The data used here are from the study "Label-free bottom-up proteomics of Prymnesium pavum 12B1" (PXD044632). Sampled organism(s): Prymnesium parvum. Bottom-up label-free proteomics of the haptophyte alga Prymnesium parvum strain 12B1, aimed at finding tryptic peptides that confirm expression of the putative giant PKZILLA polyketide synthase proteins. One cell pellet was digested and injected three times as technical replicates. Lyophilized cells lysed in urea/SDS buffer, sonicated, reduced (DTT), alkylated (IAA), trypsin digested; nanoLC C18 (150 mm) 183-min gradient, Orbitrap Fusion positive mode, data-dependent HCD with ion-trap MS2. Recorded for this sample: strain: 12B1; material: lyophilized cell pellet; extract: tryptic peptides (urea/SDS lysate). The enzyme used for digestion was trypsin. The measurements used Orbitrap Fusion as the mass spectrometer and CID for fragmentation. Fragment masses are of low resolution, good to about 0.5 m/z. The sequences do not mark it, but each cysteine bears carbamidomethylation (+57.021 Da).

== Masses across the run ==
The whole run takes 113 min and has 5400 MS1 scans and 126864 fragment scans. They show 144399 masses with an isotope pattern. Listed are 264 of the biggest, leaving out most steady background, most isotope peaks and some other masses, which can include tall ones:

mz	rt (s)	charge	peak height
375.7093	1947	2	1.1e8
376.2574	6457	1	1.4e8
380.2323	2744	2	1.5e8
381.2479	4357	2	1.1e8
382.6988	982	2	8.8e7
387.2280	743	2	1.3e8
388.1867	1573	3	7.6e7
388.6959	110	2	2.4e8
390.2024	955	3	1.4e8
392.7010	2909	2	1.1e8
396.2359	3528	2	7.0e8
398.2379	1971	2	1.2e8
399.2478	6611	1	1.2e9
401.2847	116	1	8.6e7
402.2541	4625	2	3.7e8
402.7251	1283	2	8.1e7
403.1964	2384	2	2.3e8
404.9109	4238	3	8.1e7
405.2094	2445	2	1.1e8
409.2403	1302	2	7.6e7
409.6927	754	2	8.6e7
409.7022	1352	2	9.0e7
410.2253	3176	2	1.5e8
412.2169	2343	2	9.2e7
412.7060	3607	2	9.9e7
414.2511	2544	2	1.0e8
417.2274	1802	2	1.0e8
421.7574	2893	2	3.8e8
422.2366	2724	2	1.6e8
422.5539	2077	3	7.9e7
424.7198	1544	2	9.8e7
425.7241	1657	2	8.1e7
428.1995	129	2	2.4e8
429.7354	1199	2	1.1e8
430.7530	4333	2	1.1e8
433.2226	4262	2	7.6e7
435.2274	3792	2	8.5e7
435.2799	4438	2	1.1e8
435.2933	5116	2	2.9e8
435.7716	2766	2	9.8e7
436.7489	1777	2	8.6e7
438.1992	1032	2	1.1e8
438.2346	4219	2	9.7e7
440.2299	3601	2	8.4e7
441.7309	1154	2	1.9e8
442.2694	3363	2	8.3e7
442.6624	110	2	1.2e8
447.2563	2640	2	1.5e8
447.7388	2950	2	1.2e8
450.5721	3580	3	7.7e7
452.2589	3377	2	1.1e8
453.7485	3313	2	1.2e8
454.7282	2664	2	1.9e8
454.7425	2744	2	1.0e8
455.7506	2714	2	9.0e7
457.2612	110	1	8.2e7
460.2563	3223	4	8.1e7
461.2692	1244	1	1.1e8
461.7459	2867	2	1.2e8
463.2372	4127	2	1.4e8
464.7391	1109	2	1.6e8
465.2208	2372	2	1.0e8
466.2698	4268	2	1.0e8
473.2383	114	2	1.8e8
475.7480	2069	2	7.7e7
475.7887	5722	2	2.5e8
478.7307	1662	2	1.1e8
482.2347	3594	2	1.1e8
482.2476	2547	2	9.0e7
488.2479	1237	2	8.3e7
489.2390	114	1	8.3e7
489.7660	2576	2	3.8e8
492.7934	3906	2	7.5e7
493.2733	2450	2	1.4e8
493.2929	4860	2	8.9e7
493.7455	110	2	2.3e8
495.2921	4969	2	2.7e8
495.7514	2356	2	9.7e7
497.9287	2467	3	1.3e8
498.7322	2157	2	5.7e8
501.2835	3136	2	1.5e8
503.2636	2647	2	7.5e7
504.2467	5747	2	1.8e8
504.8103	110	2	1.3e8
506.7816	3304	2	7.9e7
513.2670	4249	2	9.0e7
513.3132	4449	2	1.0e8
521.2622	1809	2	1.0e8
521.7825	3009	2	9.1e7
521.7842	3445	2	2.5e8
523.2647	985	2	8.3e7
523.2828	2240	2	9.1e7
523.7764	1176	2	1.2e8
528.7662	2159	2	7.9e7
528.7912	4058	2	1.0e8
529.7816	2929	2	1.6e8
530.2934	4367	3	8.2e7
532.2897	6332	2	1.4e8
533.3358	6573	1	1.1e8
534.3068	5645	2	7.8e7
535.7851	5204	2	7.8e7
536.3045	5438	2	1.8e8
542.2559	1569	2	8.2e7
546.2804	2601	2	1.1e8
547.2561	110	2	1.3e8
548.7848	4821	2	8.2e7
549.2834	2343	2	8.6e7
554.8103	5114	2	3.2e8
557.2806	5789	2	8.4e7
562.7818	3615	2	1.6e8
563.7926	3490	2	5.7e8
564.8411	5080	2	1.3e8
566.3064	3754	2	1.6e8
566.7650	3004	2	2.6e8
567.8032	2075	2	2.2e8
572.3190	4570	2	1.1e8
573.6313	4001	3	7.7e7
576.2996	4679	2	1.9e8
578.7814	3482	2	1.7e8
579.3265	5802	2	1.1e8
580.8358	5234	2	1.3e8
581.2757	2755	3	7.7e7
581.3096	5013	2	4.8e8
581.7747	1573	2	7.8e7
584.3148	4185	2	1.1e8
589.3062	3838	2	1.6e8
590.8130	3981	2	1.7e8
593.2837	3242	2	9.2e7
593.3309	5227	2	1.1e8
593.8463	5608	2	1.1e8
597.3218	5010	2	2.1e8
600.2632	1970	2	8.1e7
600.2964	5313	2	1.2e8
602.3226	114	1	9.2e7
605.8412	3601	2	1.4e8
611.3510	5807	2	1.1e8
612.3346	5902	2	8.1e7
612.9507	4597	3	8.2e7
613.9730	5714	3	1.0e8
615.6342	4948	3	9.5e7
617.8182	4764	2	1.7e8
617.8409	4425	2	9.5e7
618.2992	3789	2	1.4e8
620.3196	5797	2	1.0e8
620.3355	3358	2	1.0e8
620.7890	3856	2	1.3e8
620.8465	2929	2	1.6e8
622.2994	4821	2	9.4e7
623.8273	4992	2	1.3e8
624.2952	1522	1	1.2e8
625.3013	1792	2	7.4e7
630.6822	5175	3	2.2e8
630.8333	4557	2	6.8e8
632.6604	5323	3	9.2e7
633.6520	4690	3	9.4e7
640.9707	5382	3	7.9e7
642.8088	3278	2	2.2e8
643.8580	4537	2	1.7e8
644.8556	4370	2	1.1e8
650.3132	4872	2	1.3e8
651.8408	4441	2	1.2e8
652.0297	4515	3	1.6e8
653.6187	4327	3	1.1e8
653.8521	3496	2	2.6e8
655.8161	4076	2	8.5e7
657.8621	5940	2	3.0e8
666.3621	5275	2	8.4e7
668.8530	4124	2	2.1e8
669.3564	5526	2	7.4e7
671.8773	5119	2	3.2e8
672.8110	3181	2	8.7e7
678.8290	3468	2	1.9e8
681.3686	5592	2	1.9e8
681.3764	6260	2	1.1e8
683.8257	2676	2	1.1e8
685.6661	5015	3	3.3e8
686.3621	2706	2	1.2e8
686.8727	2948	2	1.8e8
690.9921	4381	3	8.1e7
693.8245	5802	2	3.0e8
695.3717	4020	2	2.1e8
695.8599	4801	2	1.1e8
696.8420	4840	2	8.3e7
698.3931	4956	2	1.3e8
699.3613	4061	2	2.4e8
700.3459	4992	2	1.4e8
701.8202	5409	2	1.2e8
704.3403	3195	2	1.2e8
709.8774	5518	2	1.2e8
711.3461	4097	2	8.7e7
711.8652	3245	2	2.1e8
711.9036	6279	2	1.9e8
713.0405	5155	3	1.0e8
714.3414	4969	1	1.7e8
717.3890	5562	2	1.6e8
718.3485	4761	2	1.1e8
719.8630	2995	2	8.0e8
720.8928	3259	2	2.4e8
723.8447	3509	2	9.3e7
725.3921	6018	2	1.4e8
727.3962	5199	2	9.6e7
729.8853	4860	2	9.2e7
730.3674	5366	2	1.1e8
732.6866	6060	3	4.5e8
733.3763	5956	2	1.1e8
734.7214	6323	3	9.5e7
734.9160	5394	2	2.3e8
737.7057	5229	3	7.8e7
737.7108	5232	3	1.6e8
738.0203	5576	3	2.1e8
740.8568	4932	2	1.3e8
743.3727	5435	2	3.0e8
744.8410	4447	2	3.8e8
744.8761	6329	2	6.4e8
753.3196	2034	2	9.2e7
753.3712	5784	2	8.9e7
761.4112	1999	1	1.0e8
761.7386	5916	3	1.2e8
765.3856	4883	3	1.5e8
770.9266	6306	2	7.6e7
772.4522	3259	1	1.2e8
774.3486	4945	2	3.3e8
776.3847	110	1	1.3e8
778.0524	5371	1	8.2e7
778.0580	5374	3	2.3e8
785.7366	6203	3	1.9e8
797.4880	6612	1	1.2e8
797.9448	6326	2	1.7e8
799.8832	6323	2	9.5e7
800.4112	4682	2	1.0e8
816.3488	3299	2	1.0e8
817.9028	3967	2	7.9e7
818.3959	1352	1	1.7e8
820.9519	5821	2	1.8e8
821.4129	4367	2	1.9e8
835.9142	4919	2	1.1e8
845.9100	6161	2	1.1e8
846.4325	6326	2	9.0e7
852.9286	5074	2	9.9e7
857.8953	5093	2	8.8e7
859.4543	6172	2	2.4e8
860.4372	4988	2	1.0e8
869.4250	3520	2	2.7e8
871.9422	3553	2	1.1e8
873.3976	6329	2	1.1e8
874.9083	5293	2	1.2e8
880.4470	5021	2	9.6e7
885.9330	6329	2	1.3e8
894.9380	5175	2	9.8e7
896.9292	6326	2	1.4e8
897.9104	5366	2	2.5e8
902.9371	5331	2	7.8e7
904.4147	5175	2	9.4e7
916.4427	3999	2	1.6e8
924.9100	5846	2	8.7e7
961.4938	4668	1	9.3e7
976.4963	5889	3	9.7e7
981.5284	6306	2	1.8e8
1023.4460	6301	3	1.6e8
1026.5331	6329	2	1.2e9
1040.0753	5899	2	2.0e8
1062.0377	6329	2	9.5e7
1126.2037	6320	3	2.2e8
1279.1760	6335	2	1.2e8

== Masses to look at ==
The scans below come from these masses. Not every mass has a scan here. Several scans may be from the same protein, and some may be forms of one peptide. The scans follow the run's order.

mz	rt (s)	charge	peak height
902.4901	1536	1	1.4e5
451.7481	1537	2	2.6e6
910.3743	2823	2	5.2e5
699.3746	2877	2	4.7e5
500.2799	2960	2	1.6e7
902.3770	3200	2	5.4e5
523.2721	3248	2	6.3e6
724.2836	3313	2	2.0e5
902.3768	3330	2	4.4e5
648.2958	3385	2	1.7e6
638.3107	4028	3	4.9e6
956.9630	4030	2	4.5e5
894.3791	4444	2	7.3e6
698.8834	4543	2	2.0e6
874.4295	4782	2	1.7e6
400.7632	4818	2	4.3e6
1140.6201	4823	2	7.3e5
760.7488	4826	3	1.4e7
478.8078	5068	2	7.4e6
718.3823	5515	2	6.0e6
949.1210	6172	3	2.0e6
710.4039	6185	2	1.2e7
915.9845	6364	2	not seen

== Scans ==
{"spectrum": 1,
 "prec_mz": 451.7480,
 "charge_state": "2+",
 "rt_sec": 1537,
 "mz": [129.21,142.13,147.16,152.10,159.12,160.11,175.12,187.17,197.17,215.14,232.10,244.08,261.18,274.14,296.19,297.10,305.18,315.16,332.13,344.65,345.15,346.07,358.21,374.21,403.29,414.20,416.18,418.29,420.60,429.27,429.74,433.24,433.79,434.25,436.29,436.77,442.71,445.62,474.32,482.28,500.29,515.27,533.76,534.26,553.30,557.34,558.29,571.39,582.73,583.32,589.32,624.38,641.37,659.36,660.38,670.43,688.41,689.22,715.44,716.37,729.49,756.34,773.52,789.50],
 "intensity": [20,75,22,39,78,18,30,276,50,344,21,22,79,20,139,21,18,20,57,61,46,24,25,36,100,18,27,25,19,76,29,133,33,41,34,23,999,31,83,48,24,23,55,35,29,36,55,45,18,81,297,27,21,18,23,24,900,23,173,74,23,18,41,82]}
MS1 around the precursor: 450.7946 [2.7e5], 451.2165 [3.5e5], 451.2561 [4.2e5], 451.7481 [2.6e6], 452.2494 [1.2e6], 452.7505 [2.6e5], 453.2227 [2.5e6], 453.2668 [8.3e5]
Rank 1: LTVDAAANK
Est. probability: 0.99
Fragment annotation:
| m/z | ion |
|---|---|
| 147.16 | y1 |
| 261.18 | y2 |
| 332.13 | y3 |
| 403.29 | y4 |
| 474.32 | y5 |
| 589.32 | y6 |
| 688.41 | y7 |
| 789.50 | y8 |
| 215.14 | b2 |
| 429.27 | b4 |
| 500.29 | b5 |
| 670.43 | y7-H2O |
| 197.17 | b2-H2O |
| 296.19 | b3-H2O |
| 482.28 | b5-H2O |
| 553.30 | b6-H2O |
| 624.38 | b7-H2O |
| 187.17 | a2 |
| 442.71 | precursor-H2O^2 |
| 689.22 | y7 13C |

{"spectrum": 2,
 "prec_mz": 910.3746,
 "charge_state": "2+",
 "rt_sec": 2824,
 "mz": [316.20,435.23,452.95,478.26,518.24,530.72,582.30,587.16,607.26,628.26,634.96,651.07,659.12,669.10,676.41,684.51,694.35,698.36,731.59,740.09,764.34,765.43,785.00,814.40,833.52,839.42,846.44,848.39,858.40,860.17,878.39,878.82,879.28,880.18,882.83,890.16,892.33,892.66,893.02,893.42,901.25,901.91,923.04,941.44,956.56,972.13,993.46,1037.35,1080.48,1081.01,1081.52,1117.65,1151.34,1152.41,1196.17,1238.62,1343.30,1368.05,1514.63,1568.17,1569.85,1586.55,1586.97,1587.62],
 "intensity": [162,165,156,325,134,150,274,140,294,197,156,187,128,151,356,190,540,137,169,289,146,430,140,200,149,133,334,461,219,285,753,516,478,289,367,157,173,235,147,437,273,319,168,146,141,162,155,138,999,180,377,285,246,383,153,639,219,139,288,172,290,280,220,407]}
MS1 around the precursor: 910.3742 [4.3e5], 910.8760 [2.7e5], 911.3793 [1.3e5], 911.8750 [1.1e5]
Rank 1: M(+15.99)SAM(+15.99)ESASNNASEMISK
Est. probability: 0.99
Fragment annotation:
| m/z | ion |
|---|---|
| 478.26 | y4 |
| 607.26 | y5 |
| 694.35 | y6 |
| 765.43 | y7 |
| 993.46 | y9 |
| 1080.48 | y10 |
| 1238.62 | y12 |
| 684.51 | y13^2 |
| 1514.63 | y14 |
| 582.30 | b5 |
| 669.10 | b6 |
| 740.09 | b7 |
| 941.44 | b9 |
| 1586.55 | b15 |
| 435.23 | b4-H2O |
| 1037.35 | b10-H2O |
| 901.25 | precursor-H2O^2 |

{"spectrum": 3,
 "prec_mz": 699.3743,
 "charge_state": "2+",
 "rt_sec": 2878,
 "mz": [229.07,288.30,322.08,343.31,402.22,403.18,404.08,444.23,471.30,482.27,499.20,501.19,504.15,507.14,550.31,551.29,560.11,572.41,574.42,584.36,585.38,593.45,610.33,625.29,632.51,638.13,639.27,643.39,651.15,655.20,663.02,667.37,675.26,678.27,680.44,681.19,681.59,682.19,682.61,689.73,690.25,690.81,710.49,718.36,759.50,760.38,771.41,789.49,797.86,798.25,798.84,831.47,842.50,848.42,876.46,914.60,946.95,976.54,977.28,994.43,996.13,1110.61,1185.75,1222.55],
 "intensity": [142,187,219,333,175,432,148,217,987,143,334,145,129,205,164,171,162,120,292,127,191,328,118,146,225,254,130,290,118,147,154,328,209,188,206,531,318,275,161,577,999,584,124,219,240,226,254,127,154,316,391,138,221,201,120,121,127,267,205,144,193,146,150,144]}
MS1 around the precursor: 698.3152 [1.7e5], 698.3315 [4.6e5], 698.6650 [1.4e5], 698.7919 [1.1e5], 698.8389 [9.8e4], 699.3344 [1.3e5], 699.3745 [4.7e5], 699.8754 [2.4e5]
Rank 1: IVDGGNAQAQGVLR
Est. probability: 0.99
Fragment annotation:
| m/z | ion |
|---|---|
| 288.30 | y2 |
| 444.23 | y4 |
| 572.41 | y5 |
| 643.39 | y6 |
| 771.41 | y7 |
| 842.50 | y8 |
| 1185.75 | y12 |
| 593.45 | y12^2 |
| 1110.61 | b12 |
| 625.29 | y6-H2O |
| 610.33 | b7-NH3 |
| 994.43 | b11-NH3 |
| 690.25 | precursor-H2O^2 |

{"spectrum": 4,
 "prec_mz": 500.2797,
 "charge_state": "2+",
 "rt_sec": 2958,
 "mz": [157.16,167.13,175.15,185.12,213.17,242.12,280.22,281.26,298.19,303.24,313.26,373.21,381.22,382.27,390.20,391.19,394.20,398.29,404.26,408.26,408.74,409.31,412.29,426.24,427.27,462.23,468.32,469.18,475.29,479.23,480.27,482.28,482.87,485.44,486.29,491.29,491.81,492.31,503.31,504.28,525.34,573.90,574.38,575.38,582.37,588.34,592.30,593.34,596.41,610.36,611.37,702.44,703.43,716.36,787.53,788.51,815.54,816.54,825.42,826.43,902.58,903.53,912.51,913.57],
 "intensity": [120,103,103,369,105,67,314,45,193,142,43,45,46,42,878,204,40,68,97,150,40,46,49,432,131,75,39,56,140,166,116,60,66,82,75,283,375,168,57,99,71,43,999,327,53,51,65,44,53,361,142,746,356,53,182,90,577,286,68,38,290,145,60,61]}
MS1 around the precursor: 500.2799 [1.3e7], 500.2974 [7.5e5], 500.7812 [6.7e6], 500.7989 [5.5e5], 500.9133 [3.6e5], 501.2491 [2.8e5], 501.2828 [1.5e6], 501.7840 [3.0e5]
Rank 1: PSLQALSQR
Est. probability: 0.99
Fragment annotation:
| m/z | ion |
|---|---|
| 175.15 | y1 |
| 303.24 | y2 |
| 390.20 | y3 |
| 503.31 | y4 |
| 574.38 | y5 |
| 702.44 | y6 |
| 815.54 | y7 |
| 902.58 | y8 |
| 185.12 | b2 |
| 298.19 | b3 |
| 426.24 | b4 |
| 610.36 | b6 |
| 825.42 | b8 |
| 373.21 | y3-NH3 |
| 167.13 | b2-H2O |
| 280.22 | b3-H2O |
| 479.23 | b5-H2O |
| 592.30 | b6-H2O |
| 398.29 | a4 |
| 582.37 | a6 |
| 157.16 | a2 or y1-H2O |
| 408.26 | b4-H2O or y7^2 |
| 491.29 | precursor-H2O^2 |
| 391.19 | y3 13C |
| 427.27 | b4 13C |
| 575.38 | y5 13C |
| 611.37 | b6 13C |
| 703.43 | y6 13C |
| 816.54 | y7 13C |
| 826.43 | b8 13C |
| 903.53 | y8 13C |

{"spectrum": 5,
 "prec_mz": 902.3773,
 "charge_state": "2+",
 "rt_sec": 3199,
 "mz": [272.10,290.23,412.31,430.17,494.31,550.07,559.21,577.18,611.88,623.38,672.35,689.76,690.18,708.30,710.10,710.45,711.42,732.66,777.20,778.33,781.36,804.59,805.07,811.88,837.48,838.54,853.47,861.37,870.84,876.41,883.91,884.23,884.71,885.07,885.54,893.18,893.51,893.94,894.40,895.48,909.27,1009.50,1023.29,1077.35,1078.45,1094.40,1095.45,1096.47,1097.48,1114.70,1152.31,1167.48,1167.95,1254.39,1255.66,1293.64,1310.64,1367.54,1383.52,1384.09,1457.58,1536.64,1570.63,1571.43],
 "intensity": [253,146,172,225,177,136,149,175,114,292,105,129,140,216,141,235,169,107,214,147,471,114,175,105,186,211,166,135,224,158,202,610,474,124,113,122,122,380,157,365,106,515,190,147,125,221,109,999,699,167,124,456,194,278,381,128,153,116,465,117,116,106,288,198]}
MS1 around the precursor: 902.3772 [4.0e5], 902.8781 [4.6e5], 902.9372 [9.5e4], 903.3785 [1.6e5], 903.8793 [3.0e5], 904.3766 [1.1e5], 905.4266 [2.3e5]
Rank 1: MSAMESASNNASEM(+15.99)ISK
Est. probability: 0.99
Fragment annotation:
| m/z | ion |
|---|---|
| 494.31 | y4 |
| 623.38 | y5 |
| 710.45 | y6 |
| 781.36 | y7 |
| 895.48 | y8 |
| 1009.50 | y9 |
| 1096.47 | y10 |
| 1167.48 | y11 |
| 1383.52 | y13 |
| 290.23 | b3 |
| 550.07 | b5 |
| 708.30 | b7 |
| 909.27 | b9 |
| 1023.29 | b10 |
| 1094.40 | b11 |
| 1310.64 | b13 |
| 1457.58 | b14 |
| 1570.63 | b15 |
| 272.10 | b3-H2O |
| 690.18 | b7-H2O |
| 777.20 | b8-H2O |
| 1077.35 | b11-NH3 |
| 893.51 | precursor-H2O^2 |
| 1095.45 | b11 13C |
| 1097.48 | y10 13C |
| 1571.43 | b15 13C |

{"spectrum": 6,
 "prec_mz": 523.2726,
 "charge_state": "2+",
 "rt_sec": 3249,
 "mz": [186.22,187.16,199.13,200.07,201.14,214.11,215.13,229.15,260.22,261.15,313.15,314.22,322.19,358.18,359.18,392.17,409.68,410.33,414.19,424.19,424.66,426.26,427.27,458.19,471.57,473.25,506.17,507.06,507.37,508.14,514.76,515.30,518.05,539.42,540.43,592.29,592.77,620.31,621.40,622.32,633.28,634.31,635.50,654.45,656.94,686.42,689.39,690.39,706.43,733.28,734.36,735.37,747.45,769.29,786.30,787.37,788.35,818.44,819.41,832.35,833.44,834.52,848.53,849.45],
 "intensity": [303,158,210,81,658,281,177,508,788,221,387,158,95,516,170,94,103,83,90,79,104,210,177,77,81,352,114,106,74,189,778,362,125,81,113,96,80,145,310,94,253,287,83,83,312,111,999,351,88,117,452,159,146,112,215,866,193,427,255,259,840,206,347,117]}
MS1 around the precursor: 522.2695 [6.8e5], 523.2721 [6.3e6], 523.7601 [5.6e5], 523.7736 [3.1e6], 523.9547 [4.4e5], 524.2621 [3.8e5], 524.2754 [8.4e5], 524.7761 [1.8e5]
Rank 1: NVVLIDGCR
Est. probability: 0.60
Fragment annotation:
| m/z | ion |
|---|---|
| 392.17 | y3 |
| 620.31 | y5 |
| 733.28 | y6 |
| 832.35 | y7 |
| 214.11 | b2 |
| 313.15 | b3 |
| 426.26 | b4 |
| 539.42 | b5 |
| 654.45 | b6 |
| 186.22 | a2 |

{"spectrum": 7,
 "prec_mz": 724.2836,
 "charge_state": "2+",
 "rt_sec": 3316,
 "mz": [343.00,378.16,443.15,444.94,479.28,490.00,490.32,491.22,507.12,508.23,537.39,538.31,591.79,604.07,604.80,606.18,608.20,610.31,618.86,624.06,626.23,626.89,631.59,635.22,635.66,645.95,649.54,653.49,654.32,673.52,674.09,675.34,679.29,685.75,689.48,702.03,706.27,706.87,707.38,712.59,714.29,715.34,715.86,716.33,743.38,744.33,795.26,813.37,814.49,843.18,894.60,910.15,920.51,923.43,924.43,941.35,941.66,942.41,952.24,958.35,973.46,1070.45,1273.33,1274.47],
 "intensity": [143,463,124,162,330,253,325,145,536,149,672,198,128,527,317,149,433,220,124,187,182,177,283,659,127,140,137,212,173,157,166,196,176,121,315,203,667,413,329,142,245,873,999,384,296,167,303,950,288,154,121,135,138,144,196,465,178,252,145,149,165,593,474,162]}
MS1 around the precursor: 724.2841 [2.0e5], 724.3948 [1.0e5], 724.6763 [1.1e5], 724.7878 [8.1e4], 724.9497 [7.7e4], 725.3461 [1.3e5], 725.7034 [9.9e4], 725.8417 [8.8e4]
Rank 1: (-17.03)-QEHEQCYWER
Est. probability: 0.99
Fragment annotation:
| m/z | ion |
|---|---|
| 490.32 | y3 |
| 813.37 | y5 |
| 941.35 | y6 |
| 1070.45 | y7 |
| 378.16 | b3 |
| 507.12 | b4 |
| 635.22 | b5 |
| 795.26 | b6 |
| 958.35 | b7 |
| 1273.33 | b9 |
| 715.34 | precursor-H2O^2 |
| 491.22 | y3 13C |
| 508.23 | b4 13C |
| 814.49 | y5 13C |
| 1274.47 | b9 13C |

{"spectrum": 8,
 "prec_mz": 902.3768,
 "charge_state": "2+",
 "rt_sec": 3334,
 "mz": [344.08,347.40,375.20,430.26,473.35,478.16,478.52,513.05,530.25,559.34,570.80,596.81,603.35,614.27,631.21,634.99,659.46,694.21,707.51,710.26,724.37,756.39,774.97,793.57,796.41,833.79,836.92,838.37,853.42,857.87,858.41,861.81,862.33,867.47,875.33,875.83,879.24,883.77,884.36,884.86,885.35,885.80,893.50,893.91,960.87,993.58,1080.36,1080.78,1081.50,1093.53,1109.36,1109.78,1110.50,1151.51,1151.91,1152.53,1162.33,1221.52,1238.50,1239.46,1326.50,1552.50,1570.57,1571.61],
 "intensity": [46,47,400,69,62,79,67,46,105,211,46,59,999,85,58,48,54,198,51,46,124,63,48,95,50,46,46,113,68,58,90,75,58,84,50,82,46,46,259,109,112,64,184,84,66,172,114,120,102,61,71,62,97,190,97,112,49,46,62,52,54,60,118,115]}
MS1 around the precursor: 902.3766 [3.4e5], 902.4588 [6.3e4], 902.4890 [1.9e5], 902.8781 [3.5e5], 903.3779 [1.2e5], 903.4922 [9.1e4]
Compared with scan 2, this peptide measures about 16.00 Da lighter. Shared peaks include scan 2's y4, y6, y9, y10 and y12. Shifted by that mass: scan 2's b7 to 724.37, b15 to 1570.57.
Rank 1: MSAM(+15.99)ESASNNASEMISK
Est. probability: 0.85
Other possibilities: M(+15.99)SAMESASNNASEMISK (0.10)
Fragment annotation, assuming the first:
| m/z | ion |
|---|---|
| 347.40 | y3 |
| 478.16 | y4 |
| 694.21 | y6 |
| 993.58 | y9 |
| 1080.78 | y10 |
| 1151.51 | y11 |
| 1238.50 | y12 |
| 793.57 | y15^2 |
| 836.92 | y16^2 |
| 724.37 | b7 |
| 1110.50 | b11 |
| 1326.50 | b13 |
| 1570.57 | b15 |
| 862.33 | y8-NH3 |
| 1221.52 | y12-NH3 |
| 1093.53 | b11-NH3 |
| 893.50 | precursor-H2O^2 |
| 1239.46 | y12 13C |
| 1571.61 | b15 13C |

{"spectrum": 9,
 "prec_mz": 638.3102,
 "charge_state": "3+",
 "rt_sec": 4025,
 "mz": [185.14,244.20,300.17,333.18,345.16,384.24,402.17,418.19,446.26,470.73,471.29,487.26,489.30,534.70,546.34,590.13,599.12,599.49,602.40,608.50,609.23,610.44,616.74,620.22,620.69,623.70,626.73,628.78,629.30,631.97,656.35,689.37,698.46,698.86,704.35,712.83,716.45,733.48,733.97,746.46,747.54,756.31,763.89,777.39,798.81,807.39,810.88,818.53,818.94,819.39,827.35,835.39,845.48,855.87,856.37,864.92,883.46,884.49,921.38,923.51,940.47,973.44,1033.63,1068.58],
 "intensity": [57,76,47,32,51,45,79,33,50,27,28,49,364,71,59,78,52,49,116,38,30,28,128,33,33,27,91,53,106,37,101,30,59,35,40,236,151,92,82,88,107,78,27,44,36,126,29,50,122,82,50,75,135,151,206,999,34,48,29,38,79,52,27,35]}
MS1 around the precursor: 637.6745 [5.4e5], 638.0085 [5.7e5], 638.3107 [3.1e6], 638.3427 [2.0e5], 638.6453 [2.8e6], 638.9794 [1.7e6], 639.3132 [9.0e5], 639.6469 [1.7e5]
Rank 1: ALDSDKFYQENLSGTPK
Est. probability: 0.99
Fragment annotation:
| m/z | ion |
|---|---|
| 244.20 | y2 |
| 345.16 | y3 |
| 402.17 | y4 |
| 489.30 | y5 |
| 602.40 | y6 |
| 716.45 | y7 |
| 845.48 | y8 |
| 973.44 | y9 |
| 487.26 | y9^2 |
| 763.89 | y13^2 |
| 807.39 | y14^2 |
| 864.92 | y15^2 |
| 921.38 | y16^2 |
| 185.14 | b2 |
| 300.17 | b3 |
| 777.39 | b7 |
| 940.47 | b8 |
| 470.73 | b8^2 |
| 1068.58 | b9 |
| 599.49 | b10^2 |
| 656.35 | b11^2 |
| 712.83 | b12^2 |
| 835.39 | b15^2 |
| 384.24 | y4-H2O |
| 698.46 | y7-H2O |
| 855.87 | y15-H2O^2 |
| 747.54 | b13-H2O^2 |

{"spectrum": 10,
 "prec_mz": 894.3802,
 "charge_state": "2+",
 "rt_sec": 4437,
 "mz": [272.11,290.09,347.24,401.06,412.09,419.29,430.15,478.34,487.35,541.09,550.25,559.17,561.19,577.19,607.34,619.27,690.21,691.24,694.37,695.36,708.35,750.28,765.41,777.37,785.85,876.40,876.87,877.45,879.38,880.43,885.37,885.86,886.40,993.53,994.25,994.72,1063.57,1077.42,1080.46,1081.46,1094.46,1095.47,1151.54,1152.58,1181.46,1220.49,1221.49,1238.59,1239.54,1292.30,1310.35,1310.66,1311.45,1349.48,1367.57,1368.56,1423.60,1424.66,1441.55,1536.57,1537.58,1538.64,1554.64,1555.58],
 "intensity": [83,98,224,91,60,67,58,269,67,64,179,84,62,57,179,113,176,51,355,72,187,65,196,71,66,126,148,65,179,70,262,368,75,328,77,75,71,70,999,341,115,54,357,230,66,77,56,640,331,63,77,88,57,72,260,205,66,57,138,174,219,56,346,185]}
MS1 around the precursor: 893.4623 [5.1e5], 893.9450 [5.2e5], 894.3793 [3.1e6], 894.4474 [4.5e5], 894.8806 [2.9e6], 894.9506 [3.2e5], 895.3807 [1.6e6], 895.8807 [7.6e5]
Compared with scan 8, this peptide measures about 15.99 Da lighter. The peaks in common include that scan's y3, y4, y6, y9, y10, y11 and y12. Shifted by that mass: scan 8's b7 to 708.35, b11 to 1094.46, b13 to 1310.66, b15 to 1554.64.
Rank 1: MSAMESASNNASEMISK
Est. probability: 0.99
Fragment annotation:
| m/z | ion |
|---|---|
| 347.24 | y3 |
| 478.34 | y4 |
| 607.34 | y5 |
| 694.37 | y6 |
| 765.41 | y7 |
| 879.38 | y8 |
| 993.53 | y9 |
| 1080.46 | y10 |
| 1151.54 | y11 |
| 1238.59 | y12 |
| 1367.57 | y13 |
| 290.09 | b3 |
| 550.25 | b5 |
| 708.35 | b7 |
| 1094.46 | b11 |
| 1181.46 | b12 |
| 1310.66 | b13 |
| 1441.55 | b14 |
| 1554.64 | b15 |
| 1063.57 | y10-NH3 |
| 1220.49 | y12-H2O |
| 272.11 | b3-H2O |
| 619.27 | b6-H2O |
| 690.21 | b7-H2O |
| 777.37 | b8-H2O |
| 1077.42 | b11-NH3 |
| 1423.60 | b14-H2O |
| 1536.57 | b15-H2O |
| 1537.58 | b15-NH3 |
| 885.86 | precursor-H2O^2 |
| 695.36 | y6 13C |
| 880.43 | y8 13C |
| 1081.46 | y10 13C |
| 1095.47 | b11 13C |
| 1152.58 | y11 13C |
| 1239.54 | y12 13C |
| 1368.56 | y13 13C |
| 1538.64 | b15-NH3 13C |
| 1555.58 | b15 13C |

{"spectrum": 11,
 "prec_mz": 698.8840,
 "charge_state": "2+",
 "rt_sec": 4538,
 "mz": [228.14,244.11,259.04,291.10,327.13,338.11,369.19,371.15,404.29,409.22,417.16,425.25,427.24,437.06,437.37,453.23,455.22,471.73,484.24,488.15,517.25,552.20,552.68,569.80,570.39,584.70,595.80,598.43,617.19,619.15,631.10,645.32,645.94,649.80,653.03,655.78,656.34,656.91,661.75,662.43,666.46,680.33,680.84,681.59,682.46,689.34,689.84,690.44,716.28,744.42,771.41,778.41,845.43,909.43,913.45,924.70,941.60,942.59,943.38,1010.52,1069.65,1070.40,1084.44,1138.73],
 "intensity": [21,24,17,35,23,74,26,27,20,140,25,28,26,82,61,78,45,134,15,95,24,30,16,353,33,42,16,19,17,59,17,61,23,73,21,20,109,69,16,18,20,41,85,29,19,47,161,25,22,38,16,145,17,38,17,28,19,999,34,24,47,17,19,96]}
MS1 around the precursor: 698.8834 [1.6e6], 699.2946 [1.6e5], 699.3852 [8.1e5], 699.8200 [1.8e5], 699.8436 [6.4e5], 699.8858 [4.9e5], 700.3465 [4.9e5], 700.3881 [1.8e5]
Rank 1: EEPVPTVQIIGSK
Est. probability: 0.99
Fragment annotation:
| m/z | ion |
|---|---|
| 291.10 | y3 |
| 404.29 | y4 |
| 517.25 | y5 |
| 645.32 | y6 |
| 744.42 | y7 |
| 942.59 | y9 |
| 471.73 | y9^2 |
| 1138.73 | y11 |
| 569.80 | y11^2 |
| 259.04 | b2 |
| 455.22 | b4 |
| 552.20 | b5 |
| 338.11 | b3-H2O |
| 437.06 | b4-H2O |
| 427.24 | a4 |
| 689.84 | precursor-H2O^2 |

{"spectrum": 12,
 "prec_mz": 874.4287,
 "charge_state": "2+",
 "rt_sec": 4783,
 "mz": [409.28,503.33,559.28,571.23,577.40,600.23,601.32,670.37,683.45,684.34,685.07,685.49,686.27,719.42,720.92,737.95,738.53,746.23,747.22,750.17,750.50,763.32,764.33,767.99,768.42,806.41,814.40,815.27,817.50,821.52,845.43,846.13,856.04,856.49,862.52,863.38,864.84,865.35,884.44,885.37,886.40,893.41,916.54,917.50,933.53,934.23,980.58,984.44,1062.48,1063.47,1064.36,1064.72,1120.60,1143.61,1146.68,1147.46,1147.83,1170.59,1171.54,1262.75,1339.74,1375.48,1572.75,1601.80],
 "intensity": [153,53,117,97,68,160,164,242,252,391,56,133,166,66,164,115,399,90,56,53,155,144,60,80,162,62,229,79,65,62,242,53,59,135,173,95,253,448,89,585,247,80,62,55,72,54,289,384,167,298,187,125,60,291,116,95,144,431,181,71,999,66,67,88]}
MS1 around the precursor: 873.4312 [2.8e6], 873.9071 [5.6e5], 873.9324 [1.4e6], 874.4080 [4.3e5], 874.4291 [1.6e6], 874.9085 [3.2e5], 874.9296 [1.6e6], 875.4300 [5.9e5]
Rank 1: SGYTPVYSSSSCVLIK
Est. probability: 0.99
Fragment annotation:
| m/z | ion |
|---|---|
| 719.42 | y6 |
| 806.41 | y7 |
| 893.41 | y8 |
| 980.58 | y9 |
| 1143.61 | y10 |
| 1339.74 | y12 |
| 670.37 | y12^2 |
| 720.92 | y13^2 |
| 409.28 | b4 |
| 768.42 | b7 |
| 1375.48 | b13 |
| 1601.80 | b15 |
| 750.50 | b7-H2O |
| 577.40 | a6 |
| 865.35 | precursor-H2O^2 |

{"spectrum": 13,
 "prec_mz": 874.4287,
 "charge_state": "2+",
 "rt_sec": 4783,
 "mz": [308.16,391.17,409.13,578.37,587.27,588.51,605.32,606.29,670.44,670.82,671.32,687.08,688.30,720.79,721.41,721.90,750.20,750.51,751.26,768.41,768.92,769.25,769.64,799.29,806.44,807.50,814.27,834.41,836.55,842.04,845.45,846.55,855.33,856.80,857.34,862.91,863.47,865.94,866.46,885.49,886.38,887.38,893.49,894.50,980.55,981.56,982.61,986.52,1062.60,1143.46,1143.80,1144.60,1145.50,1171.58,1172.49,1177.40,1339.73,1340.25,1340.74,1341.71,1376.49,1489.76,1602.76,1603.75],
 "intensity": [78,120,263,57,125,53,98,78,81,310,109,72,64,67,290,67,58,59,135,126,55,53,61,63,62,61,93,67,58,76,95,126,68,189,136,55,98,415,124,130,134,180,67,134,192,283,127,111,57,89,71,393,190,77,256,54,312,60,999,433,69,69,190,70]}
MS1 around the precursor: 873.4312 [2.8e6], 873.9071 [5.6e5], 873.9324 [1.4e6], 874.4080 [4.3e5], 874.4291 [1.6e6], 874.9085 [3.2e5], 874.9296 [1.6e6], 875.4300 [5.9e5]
Same precursor as scan 12 and at about the same time. Shared peaks include that scan's b4, b7, y7, y8, y9, y10, y12 and y12^2.
Rank 1: SGYTPVYSSSSCVLIK
Est. probability: 0.90
Fragment annotation:
| m/z | ion |
|---|---|
| 806.44 | y7 |
| 893.49 | y8 |
| 980.55 | y9 |
| 1143.46 | y10 |
| 1339.73 | y12 |
| 670.82 | y12^2 |
| 308.16 | b3 |
| 409.13 | b4 |
| 605.32 | b6 |
| 768.41 | b7 |
| 855.33 | b8 |
| 391.17 | b4-H2O |
| 587.27 | b6-H2O |
| 750.51 | b7-H2O |

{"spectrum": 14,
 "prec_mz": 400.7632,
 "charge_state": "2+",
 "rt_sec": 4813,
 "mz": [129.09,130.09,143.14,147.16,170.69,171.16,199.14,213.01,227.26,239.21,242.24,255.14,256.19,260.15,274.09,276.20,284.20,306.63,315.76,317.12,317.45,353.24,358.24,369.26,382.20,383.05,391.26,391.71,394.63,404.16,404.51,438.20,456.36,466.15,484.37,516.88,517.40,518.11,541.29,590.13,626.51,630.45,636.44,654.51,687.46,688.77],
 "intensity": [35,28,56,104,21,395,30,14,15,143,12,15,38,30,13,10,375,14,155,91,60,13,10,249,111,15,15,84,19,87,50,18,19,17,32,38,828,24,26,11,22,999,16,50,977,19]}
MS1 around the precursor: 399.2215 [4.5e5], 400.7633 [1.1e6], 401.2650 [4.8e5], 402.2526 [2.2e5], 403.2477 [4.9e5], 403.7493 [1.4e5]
Rank 1: LGLLSGLK
Est. probability: 0.98
Fragment annotation:
| m/z | ion |
|---|---|
| 147.16 | y1 |
| 260.15 | y2 |
| 317.12 | y3 |
| 404.16 | y4 |
| 517.40 | y5 |
| 630.45 | y6 |
| 315.76 | y6^2 |
| 687.46 | y7 |
| 171.16 | b2 |
| 284.20 | b3 |
| 484.37 | b5 |
| 541.29 | b6 |
| 654.51 | b7 |
| 129.09 | y1-H2O |
| 143.14 | a2 |
| 256.19 | a3 |
| 369.26 | a4 |
| 626.51 | a7 |
| 391.71 | precursor-H2O^2 |

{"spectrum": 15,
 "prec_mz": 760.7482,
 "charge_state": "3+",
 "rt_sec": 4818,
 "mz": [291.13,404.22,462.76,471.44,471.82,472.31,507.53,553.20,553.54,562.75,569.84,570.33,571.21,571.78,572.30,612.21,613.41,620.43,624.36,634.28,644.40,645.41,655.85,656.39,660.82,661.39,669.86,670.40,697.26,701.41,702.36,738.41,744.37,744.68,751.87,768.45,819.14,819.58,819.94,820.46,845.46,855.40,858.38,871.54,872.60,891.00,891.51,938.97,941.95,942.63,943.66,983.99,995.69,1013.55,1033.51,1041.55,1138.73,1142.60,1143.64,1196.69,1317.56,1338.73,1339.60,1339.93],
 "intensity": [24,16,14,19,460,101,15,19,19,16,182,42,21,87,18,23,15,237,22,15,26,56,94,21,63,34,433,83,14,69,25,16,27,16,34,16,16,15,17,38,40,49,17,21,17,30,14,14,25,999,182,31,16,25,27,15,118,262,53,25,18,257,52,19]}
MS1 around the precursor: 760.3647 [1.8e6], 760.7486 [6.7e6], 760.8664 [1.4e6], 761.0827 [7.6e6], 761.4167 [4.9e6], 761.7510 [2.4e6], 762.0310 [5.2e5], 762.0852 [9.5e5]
Relative to scan 11, the neutral mass is about 883.47 Da heavier. Shared peaks include that scan's y3, y6, y7, y9, y9^2, y11 and y11^2. Moved by the same mass: that scan's b2 to 1142.60 (b11 here), b4 to 1338.73 (b13 here).
Rank 1: LTVDAAANKEEPVPTVQIIGSK
Est. probability: 0.99
Fragment annotation:
| m/z | ion |
|---|---|
| 291.13 | y3 |
| 645.41 | y6 |
| 744.37 | y7 |
| 845.46 | y8 |
| 942.63 | y9 |
| 471.82 | y9^2 |
| 1138.73 | y11 |
| 569.84 | y11^2 |
| 855.40 | y16^2 |
| 891.00 | y17^2 |
| 983.99 | y19^2 |
| 1033.51 | y20^2 |
| 1013.55 | b10 |
| 1142.60 | b11 |
| 571.78 | b11^2 |
| 620.43 | b12^2 |
| 1338.73 | b13 |
| 669.86 | b13^2 |
| 624.36 | b7-H2O |
| 943.66 | y9 13C |
| 1143.64 | b11 13C |
| 1339.60 | b13 13C |

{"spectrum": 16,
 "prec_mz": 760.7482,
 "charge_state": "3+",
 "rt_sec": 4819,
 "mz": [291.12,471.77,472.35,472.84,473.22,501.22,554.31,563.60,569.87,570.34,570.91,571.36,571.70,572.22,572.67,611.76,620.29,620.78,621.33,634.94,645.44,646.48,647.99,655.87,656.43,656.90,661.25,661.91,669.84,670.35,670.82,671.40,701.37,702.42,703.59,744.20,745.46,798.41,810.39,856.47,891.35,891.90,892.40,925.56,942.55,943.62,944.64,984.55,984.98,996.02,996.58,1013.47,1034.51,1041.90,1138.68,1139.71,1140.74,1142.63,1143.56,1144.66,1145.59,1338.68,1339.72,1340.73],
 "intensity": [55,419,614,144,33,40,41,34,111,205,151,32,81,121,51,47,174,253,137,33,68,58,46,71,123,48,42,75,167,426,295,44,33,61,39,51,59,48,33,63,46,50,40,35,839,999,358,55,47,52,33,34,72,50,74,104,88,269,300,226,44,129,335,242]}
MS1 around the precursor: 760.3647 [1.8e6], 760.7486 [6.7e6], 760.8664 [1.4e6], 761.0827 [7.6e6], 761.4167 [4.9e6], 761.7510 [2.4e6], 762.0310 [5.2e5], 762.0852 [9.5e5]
The same precursor as scan 15 and at about the same time. Recurring here: scan 15's b13, b13^2, y3, y6, y9, y9^2, y11 and y11^2.
Rank 1: LTVDAAANKEEPVPTVQIIGSK
Est. probability: 0.90
Fragment annotation:
| m/z | ion |
|---|---|
| 291.12 | y3 |
| 645.44 | y6 |
| 942.55 | y9 |
| 471.77 | y9^2 |
| 1138.68 | y11 |
| 570.34 | y11^2 |
| 570.91 | y16^3 |
| 656.43 | y19^3 |
| 1013.47 | b10 |
| 1142.63 | b11 |
| 572.22 | b11^2 |
| 620.78 | b12^2 |
| 1338.68 | b13 |
| 669.84 | b13^2 |
| 925.56 | y9-NH3 |
| 996.58 | b10-NH3 |

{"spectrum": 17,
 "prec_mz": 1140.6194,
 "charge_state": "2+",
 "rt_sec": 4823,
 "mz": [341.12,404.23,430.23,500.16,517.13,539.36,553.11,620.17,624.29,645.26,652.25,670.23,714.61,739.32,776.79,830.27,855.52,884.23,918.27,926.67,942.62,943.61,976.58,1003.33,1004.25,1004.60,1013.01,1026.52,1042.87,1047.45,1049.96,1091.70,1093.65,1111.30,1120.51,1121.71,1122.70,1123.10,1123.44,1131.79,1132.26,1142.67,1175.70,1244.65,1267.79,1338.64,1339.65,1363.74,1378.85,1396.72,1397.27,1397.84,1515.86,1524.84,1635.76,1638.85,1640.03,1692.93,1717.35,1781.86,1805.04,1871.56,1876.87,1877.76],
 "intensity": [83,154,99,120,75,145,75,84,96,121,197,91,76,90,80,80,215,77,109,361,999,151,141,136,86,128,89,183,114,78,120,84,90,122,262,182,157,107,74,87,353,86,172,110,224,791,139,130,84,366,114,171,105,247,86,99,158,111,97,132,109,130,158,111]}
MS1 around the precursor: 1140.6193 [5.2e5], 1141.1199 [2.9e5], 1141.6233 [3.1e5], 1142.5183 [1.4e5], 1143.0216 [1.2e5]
The same neutral mass as scan 15, at another charge and at about the same time. Recurring here: scan 15's b11, b13, y6, y9 and y16^2.
Rank 1: LTVDAAANKEEPVPTVQIIGSK
Est. probability: 0.99
Fragment annotation:
| m/z | ion |
|---|---|
| 404.23 | y4 |
| 517.13 | y5 |
| 645.26 | y6 |
| 942.62 | y9 |
| 1267.79 | y12 |
| 1396.72 | y13 |
| 1524.84 | y14 |
| 1638.85 | y15 |
| 855.52 | y16^2 |
| 926.67 | y18^2 |
| 500.16 | b5 |
| 1142.67 | b11 |
| 1338.64 | b13 |
| 1635.76 | b16 |
| 1876.87 | b18 |
| 1692.93 | y16-NH3 |
| 553.11 | b6-H2O |
| 624.29 | b7-H2O |
| 739.32 | b8-NH3 |
| 1131.79 | precursor-H2O^2 |
| 943.61 | y9 13C |
| 1339.65 | b13 13C |
| 1877.76 | b18 13C |

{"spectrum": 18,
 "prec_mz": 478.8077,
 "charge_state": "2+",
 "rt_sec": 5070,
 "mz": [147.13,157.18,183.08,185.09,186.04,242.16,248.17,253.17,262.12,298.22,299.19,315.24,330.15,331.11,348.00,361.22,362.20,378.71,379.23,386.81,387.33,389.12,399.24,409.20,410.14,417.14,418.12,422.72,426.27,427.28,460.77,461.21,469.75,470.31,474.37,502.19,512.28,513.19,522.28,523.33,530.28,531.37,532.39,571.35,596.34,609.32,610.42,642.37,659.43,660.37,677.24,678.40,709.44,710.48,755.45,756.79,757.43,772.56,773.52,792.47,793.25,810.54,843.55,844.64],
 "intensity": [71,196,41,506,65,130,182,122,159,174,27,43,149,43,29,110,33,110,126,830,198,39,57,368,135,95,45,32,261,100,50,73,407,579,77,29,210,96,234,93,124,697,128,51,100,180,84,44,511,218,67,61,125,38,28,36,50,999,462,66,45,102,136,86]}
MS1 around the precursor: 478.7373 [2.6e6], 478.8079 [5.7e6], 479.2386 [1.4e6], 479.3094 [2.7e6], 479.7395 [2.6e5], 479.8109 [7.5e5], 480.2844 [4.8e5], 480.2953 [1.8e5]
Rank 1: LALQGLLTK
Est. probability: 0.99
Fragment annotation:
| m/z | ion |
|---|---|
| 147.13 | y1 |
| 248.17 | y2 |
| 361.22 | y3 |
| 474.37 | y4 |
| 531.37 | y5 |
| 659.43 | y6 |
| 330.15 | y6^2 |
| 772.56 | y7 |
| 386.81 | y7^2 |
| 843.55 | y8 |
| 185.09 | b2 |
| 298.22 | b3 |
| 426.27 | b4 |
| 596.34 | b6 |
| 709.44 | b7 |
| 810.54 | b8 |
| 642.37 | y6-NH3 |
| 755.45 | y7-NH3 |
| 792.47 | b8-H2O |
| 157.18 | a2 |
| 469.75 | precursor-H2O^2 |
| 362.20 | y3 13C |
| 427.28 | b4 13C |
| 532.39 | y5 13C |
| 660.37 | y6 13C |
| 710.48 | b7 13C |
| 773.52 | y7 13C |
| 844.64 | y8 13C |

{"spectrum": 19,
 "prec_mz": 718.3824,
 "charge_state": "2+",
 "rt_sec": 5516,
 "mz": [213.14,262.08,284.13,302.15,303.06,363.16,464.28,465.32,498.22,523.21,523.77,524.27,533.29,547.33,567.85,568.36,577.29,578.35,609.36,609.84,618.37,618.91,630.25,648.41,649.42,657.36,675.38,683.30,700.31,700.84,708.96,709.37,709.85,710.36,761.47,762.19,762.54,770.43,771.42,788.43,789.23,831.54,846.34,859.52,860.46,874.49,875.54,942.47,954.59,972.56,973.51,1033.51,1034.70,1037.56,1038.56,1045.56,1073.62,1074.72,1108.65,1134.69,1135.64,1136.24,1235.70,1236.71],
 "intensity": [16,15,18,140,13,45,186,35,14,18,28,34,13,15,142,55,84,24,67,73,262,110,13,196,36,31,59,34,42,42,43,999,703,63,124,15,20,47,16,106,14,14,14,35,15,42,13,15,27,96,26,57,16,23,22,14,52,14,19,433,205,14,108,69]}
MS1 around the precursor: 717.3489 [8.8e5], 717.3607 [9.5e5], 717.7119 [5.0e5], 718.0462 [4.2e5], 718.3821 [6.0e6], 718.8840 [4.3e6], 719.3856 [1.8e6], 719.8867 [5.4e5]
Rank 1: AETPYLLAITTDK
Est. probability: 0.99
Fragment annotation:
| m/z | ion |
|---|---|
| 363.16 | y3 |
| 464.28 | y4 |
| 577.29 | y5 |
| 648.41 | y6 |
| 761.47 | y7 |
| 874.49 | y8 |
| 1037.56 | y9 |
| 1134.69 | y10 |
| 567.85 | y10^2 |
| 1235.70 | y11 |
| 618.37 | y11^2 |
| 302.15 | b3 |
| 675.38 | b6 |
| 788.43 | b7 |
| 859.52 | b8 |
| 972.56 | b9 |
| 1073.62 | b10 |
| 609.36 | y11-H2O^2 |
| 657.36 | b6-H2O |
| 770.43 | b7-H2O |
| 954.59 | b9-H2O |
| 709.37 | precursor-H2O^2 |
| 465.32 | y4 13C |
| 578.35 | y5 13C |
| 649.42 | y6 13C |
| 771.42 | b7-H2O 13C |
| 860.46 | b8 13C |
| 875.54 | y8 13C |
| 973.51 | b9 13C |
| 1074.72 | b10 13C |
| 1135.64 | y10 13C |
| 1236.71 | y11 13C |

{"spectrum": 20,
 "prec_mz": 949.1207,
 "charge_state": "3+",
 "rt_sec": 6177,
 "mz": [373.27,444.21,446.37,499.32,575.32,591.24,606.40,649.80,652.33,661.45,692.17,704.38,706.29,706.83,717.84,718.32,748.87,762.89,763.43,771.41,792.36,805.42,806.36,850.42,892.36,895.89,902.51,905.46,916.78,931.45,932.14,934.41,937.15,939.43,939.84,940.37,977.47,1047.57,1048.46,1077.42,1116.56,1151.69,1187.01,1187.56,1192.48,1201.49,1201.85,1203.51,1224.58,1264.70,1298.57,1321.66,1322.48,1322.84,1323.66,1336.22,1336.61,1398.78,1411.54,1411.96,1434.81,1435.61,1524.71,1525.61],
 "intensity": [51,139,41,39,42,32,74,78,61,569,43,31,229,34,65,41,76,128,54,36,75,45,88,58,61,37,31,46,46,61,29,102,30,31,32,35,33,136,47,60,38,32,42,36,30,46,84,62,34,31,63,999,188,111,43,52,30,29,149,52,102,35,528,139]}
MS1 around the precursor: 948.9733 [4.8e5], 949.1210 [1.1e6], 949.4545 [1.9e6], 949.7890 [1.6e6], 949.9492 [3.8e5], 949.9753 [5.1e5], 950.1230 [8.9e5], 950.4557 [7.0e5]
Rank 1: AAEAHAAGIFDDEIIPFQGSTEETGIR
Est. probability: 0.99
Fragment annotation:
| m/z | ion |
|---|---|
| 446.37 | y4 |
| 575.32 | y5 |
| 704.38 | y6 |
| 805.42 | y7 |
| 892.36 | y8 |
| 1077.42 | y10 |
| 1224.58 | y11 |
| 1321.66 | y12 |
| 661.45 | y12^2 |
| 1434.81 | y13 |
| 717.84 | y13^2 |
| 792.36 | b9 |
| 939.43 | b10 |
| 1298.57 | b13 |
| 649.80 | b13^2 |
| 1411.54 | b14 |
| 706.29 | b14^2 |
| 1524.71 | b15 |
| 762.89 | b15^2 |
| 977.47 | b19^2 |
| 1336.22 | b26^2 |
| 931.45 | y9-H2O |
| 1322.48 | y12 13C |
| 1435.61 | y13 13C |
| 1525.61 | b15 13C |

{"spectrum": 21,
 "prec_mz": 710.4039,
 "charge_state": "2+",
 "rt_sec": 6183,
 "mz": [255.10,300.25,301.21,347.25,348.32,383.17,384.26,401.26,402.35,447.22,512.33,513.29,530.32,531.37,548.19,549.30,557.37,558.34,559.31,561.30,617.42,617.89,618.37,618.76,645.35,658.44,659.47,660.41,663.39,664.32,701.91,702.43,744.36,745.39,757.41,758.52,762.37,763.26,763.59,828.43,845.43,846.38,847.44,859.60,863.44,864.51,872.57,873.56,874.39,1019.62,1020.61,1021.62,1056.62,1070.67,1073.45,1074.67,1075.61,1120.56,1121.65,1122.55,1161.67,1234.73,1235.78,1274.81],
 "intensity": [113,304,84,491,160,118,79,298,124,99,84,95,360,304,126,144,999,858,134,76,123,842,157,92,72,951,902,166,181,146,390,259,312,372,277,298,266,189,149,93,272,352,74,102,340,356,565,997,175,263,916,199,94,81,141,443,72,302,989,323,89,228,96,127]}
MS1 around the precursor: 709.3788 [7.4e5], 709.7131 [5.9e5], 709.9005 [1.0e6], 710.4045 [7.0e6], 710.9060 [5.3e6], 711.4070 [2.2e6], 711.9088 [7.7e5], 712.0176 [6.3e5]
Rank 1: SVITFDVTPISIK
Est. probability: 0.99
Fragment annotation:
| m/z | ion |
|---|---|
| 347.25 | y3 |
| 557.37 | y5 |
| 658.44 | y6 |
| 757.41 | y7 |
| 872.57 | y8 |
| 1019.62 | y9 |
| 1120.56 | y10 |
| 561.30 | y10^2 |
| 617.42 | y11^2 |
| 300.25 | b3 |
| 401.26 | b4 |
| 548.19 | b5 |
| 663.39 | b6 |
| 762.37 | b7 |
| 863.44 | b8 |
| 383.17 | b4-H2O |
| 530.32 | b5-H2O |
| 645.35 | b6-H2O |
| 744.36 | b7-H2O |
| 845.43 | b8-H2O |

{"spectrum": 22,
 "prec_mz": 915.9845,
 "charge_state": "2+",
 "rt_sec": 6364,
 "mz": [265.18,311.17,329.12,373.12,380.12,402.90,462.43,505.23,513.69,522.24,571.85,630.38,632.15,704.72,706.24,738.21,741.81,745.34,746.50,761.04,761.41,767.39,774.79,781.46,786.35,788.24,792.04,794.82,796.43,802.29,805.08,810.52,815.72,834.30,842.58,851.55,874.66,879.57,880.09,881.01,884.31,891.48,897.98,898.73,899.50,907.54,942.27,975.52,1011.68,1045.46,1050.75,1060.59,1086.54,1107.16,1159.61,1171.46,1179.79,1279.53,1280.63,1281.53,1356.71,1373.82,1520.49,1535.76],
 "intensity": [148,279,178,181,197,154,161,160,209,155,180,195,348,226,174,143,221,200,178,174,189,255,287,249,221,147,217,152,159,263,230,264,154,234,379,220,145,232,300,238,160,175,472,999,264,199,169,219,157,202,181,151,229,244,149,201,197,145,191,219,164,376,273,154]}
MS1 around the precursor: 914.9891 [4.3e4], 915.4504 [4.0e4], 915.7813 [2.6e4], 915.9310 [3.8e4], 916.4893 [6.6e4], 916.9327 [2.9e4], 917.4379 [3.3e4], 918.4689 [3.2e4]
Rank 1: QAVITTELTEIVAGAESV
Est. probability: 0.90
Fragment annotation:
| m/z | ion |
|---|---|
| 462.43 | y5 |
| 632.15 | y7 |
| 745.34 | y8 |
| 874.66 | y9 |
| 975.52 | y10 |
| 1086.54 | b10 |
| 1280.63 | b12-H2O |

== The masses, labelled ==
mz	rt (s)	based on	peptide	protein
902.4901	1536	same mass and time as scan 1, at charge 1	LTVDAAANK	ATP synthase subunit gamma (A0AB34JB12)
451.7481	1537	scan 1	LTVDAAANK	ATP synthase subunit gamma (A0AB34JB12)
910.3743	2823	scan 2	M(+15.99)SAM(+15.99)ESASNNASEMISK	ATP synthase subunit gamma (A0AB34JB12)
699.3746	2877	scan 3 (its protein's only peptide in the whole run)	IVDGGNAQAQGVLR	PDZ domain-containing protein (A0AB34JW19) (rests on one peptide)
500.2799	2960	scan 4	PSLQALSQR	ATP synthase subunit gamma (A0AB34JB12)
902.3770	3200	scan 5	MSAMESASNNASEM(+15.99)ISK	ATP synthase subunit gamma (A0AB34JB12)
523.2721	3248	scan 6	NVVLIDGCR (uncertain)	acetyl-CoA C-acyltransferase (A0AB34K0Q0), if the peptide is right
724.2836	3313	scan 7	(-17.03)-QEHEQCYWER	Uncharacterized protein (A0AB34K217)
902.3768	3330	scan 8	MSAM(+15.99)ESASNNASEMISK (site uncertain)	ATP synthase subunit gamma (A0AB34JB12)
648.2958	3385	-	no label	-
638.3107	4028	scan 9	ALDSDKFYQENLSGTPK	acetyl-CoA C-acyltransferase (A0AB34K0Q0)
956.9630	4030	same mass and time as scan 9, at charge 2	ALDSDKFYQENLSGTPK	acetyl-CoA C-acyltransferase (A0AB34K0Q0)
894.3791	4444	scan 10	MSAMESASNNASEMISK	ATP synthase subunit gamma (A0AB34JB12)
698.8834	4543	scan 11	EEPVPTVQIIGSK	ATP synthase subunit gamma (A0AB34JB12)
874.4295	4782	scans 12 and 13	SGYTPVYSSSSCVLIK	Uncharacterized protein (A0AB34K217)
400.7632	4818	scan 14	LGLLSGLK	acetyl-CoA C-acyltransferase (A0AB34K0Q0)
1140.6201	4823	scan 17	LTVDAAANKEEPVPTVQIIGSK	ATP synthase subunit gamma (A0AB34JB12)
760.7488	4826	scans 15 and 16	LTVDAAANKEEPVPTVQIIGSK	ATP synthase subunit gamma (A0AB34JB12)
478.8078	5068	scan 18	LALQGLLTK	acetyl-CoA C-acyltransferase (A0AB34K0Q0)
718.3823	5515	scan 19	AETPYLLAITTDK	ATP synthase subunit gamma (A0AB34JB12)
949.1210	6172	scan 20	AAEAHAAGIFDDEIIPFQGSTEETGIR	acetyl-CoA C-acyltransferase (A0AB34K0Q0)
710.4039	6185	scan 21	SVITFDVTPISIK	ATP synthase subunit gamma (A0AB34JB12)
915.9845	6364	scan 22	QAVITTELTEIVAGAESV	ATP synthase subunit gamma (A0AB34JB12)

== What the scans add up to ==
- Scans 1, 2, 4, 5, 8, 10, 11, 15, 16, 17, 19, 21 and 22: 8 peptides of ATP synthase subunit gamma (AB1Y20_003117, A0AB34JB12). These scans cover residues 2-10, 65-77, 93-114, 168-180, 232-248 and 258-275 of its 275 residues.
- Scans 7, 12 and 13: 2 peptides of Uncharacterized protein (AB1Y20_015965, A0AB34K217). These scans cover residues 188-197 and 245-260 of its 344 residues.
- Scans 9, 14, 18 and 20: 4 peptides of acetyl-CoA C-acyltransferase (AB1Y20_008943, A0AB34K0Q0). These scans cover residues 38-46, 152-159, 208-234 and 345-361 of its 426 residues. Scan 6 may belong here too.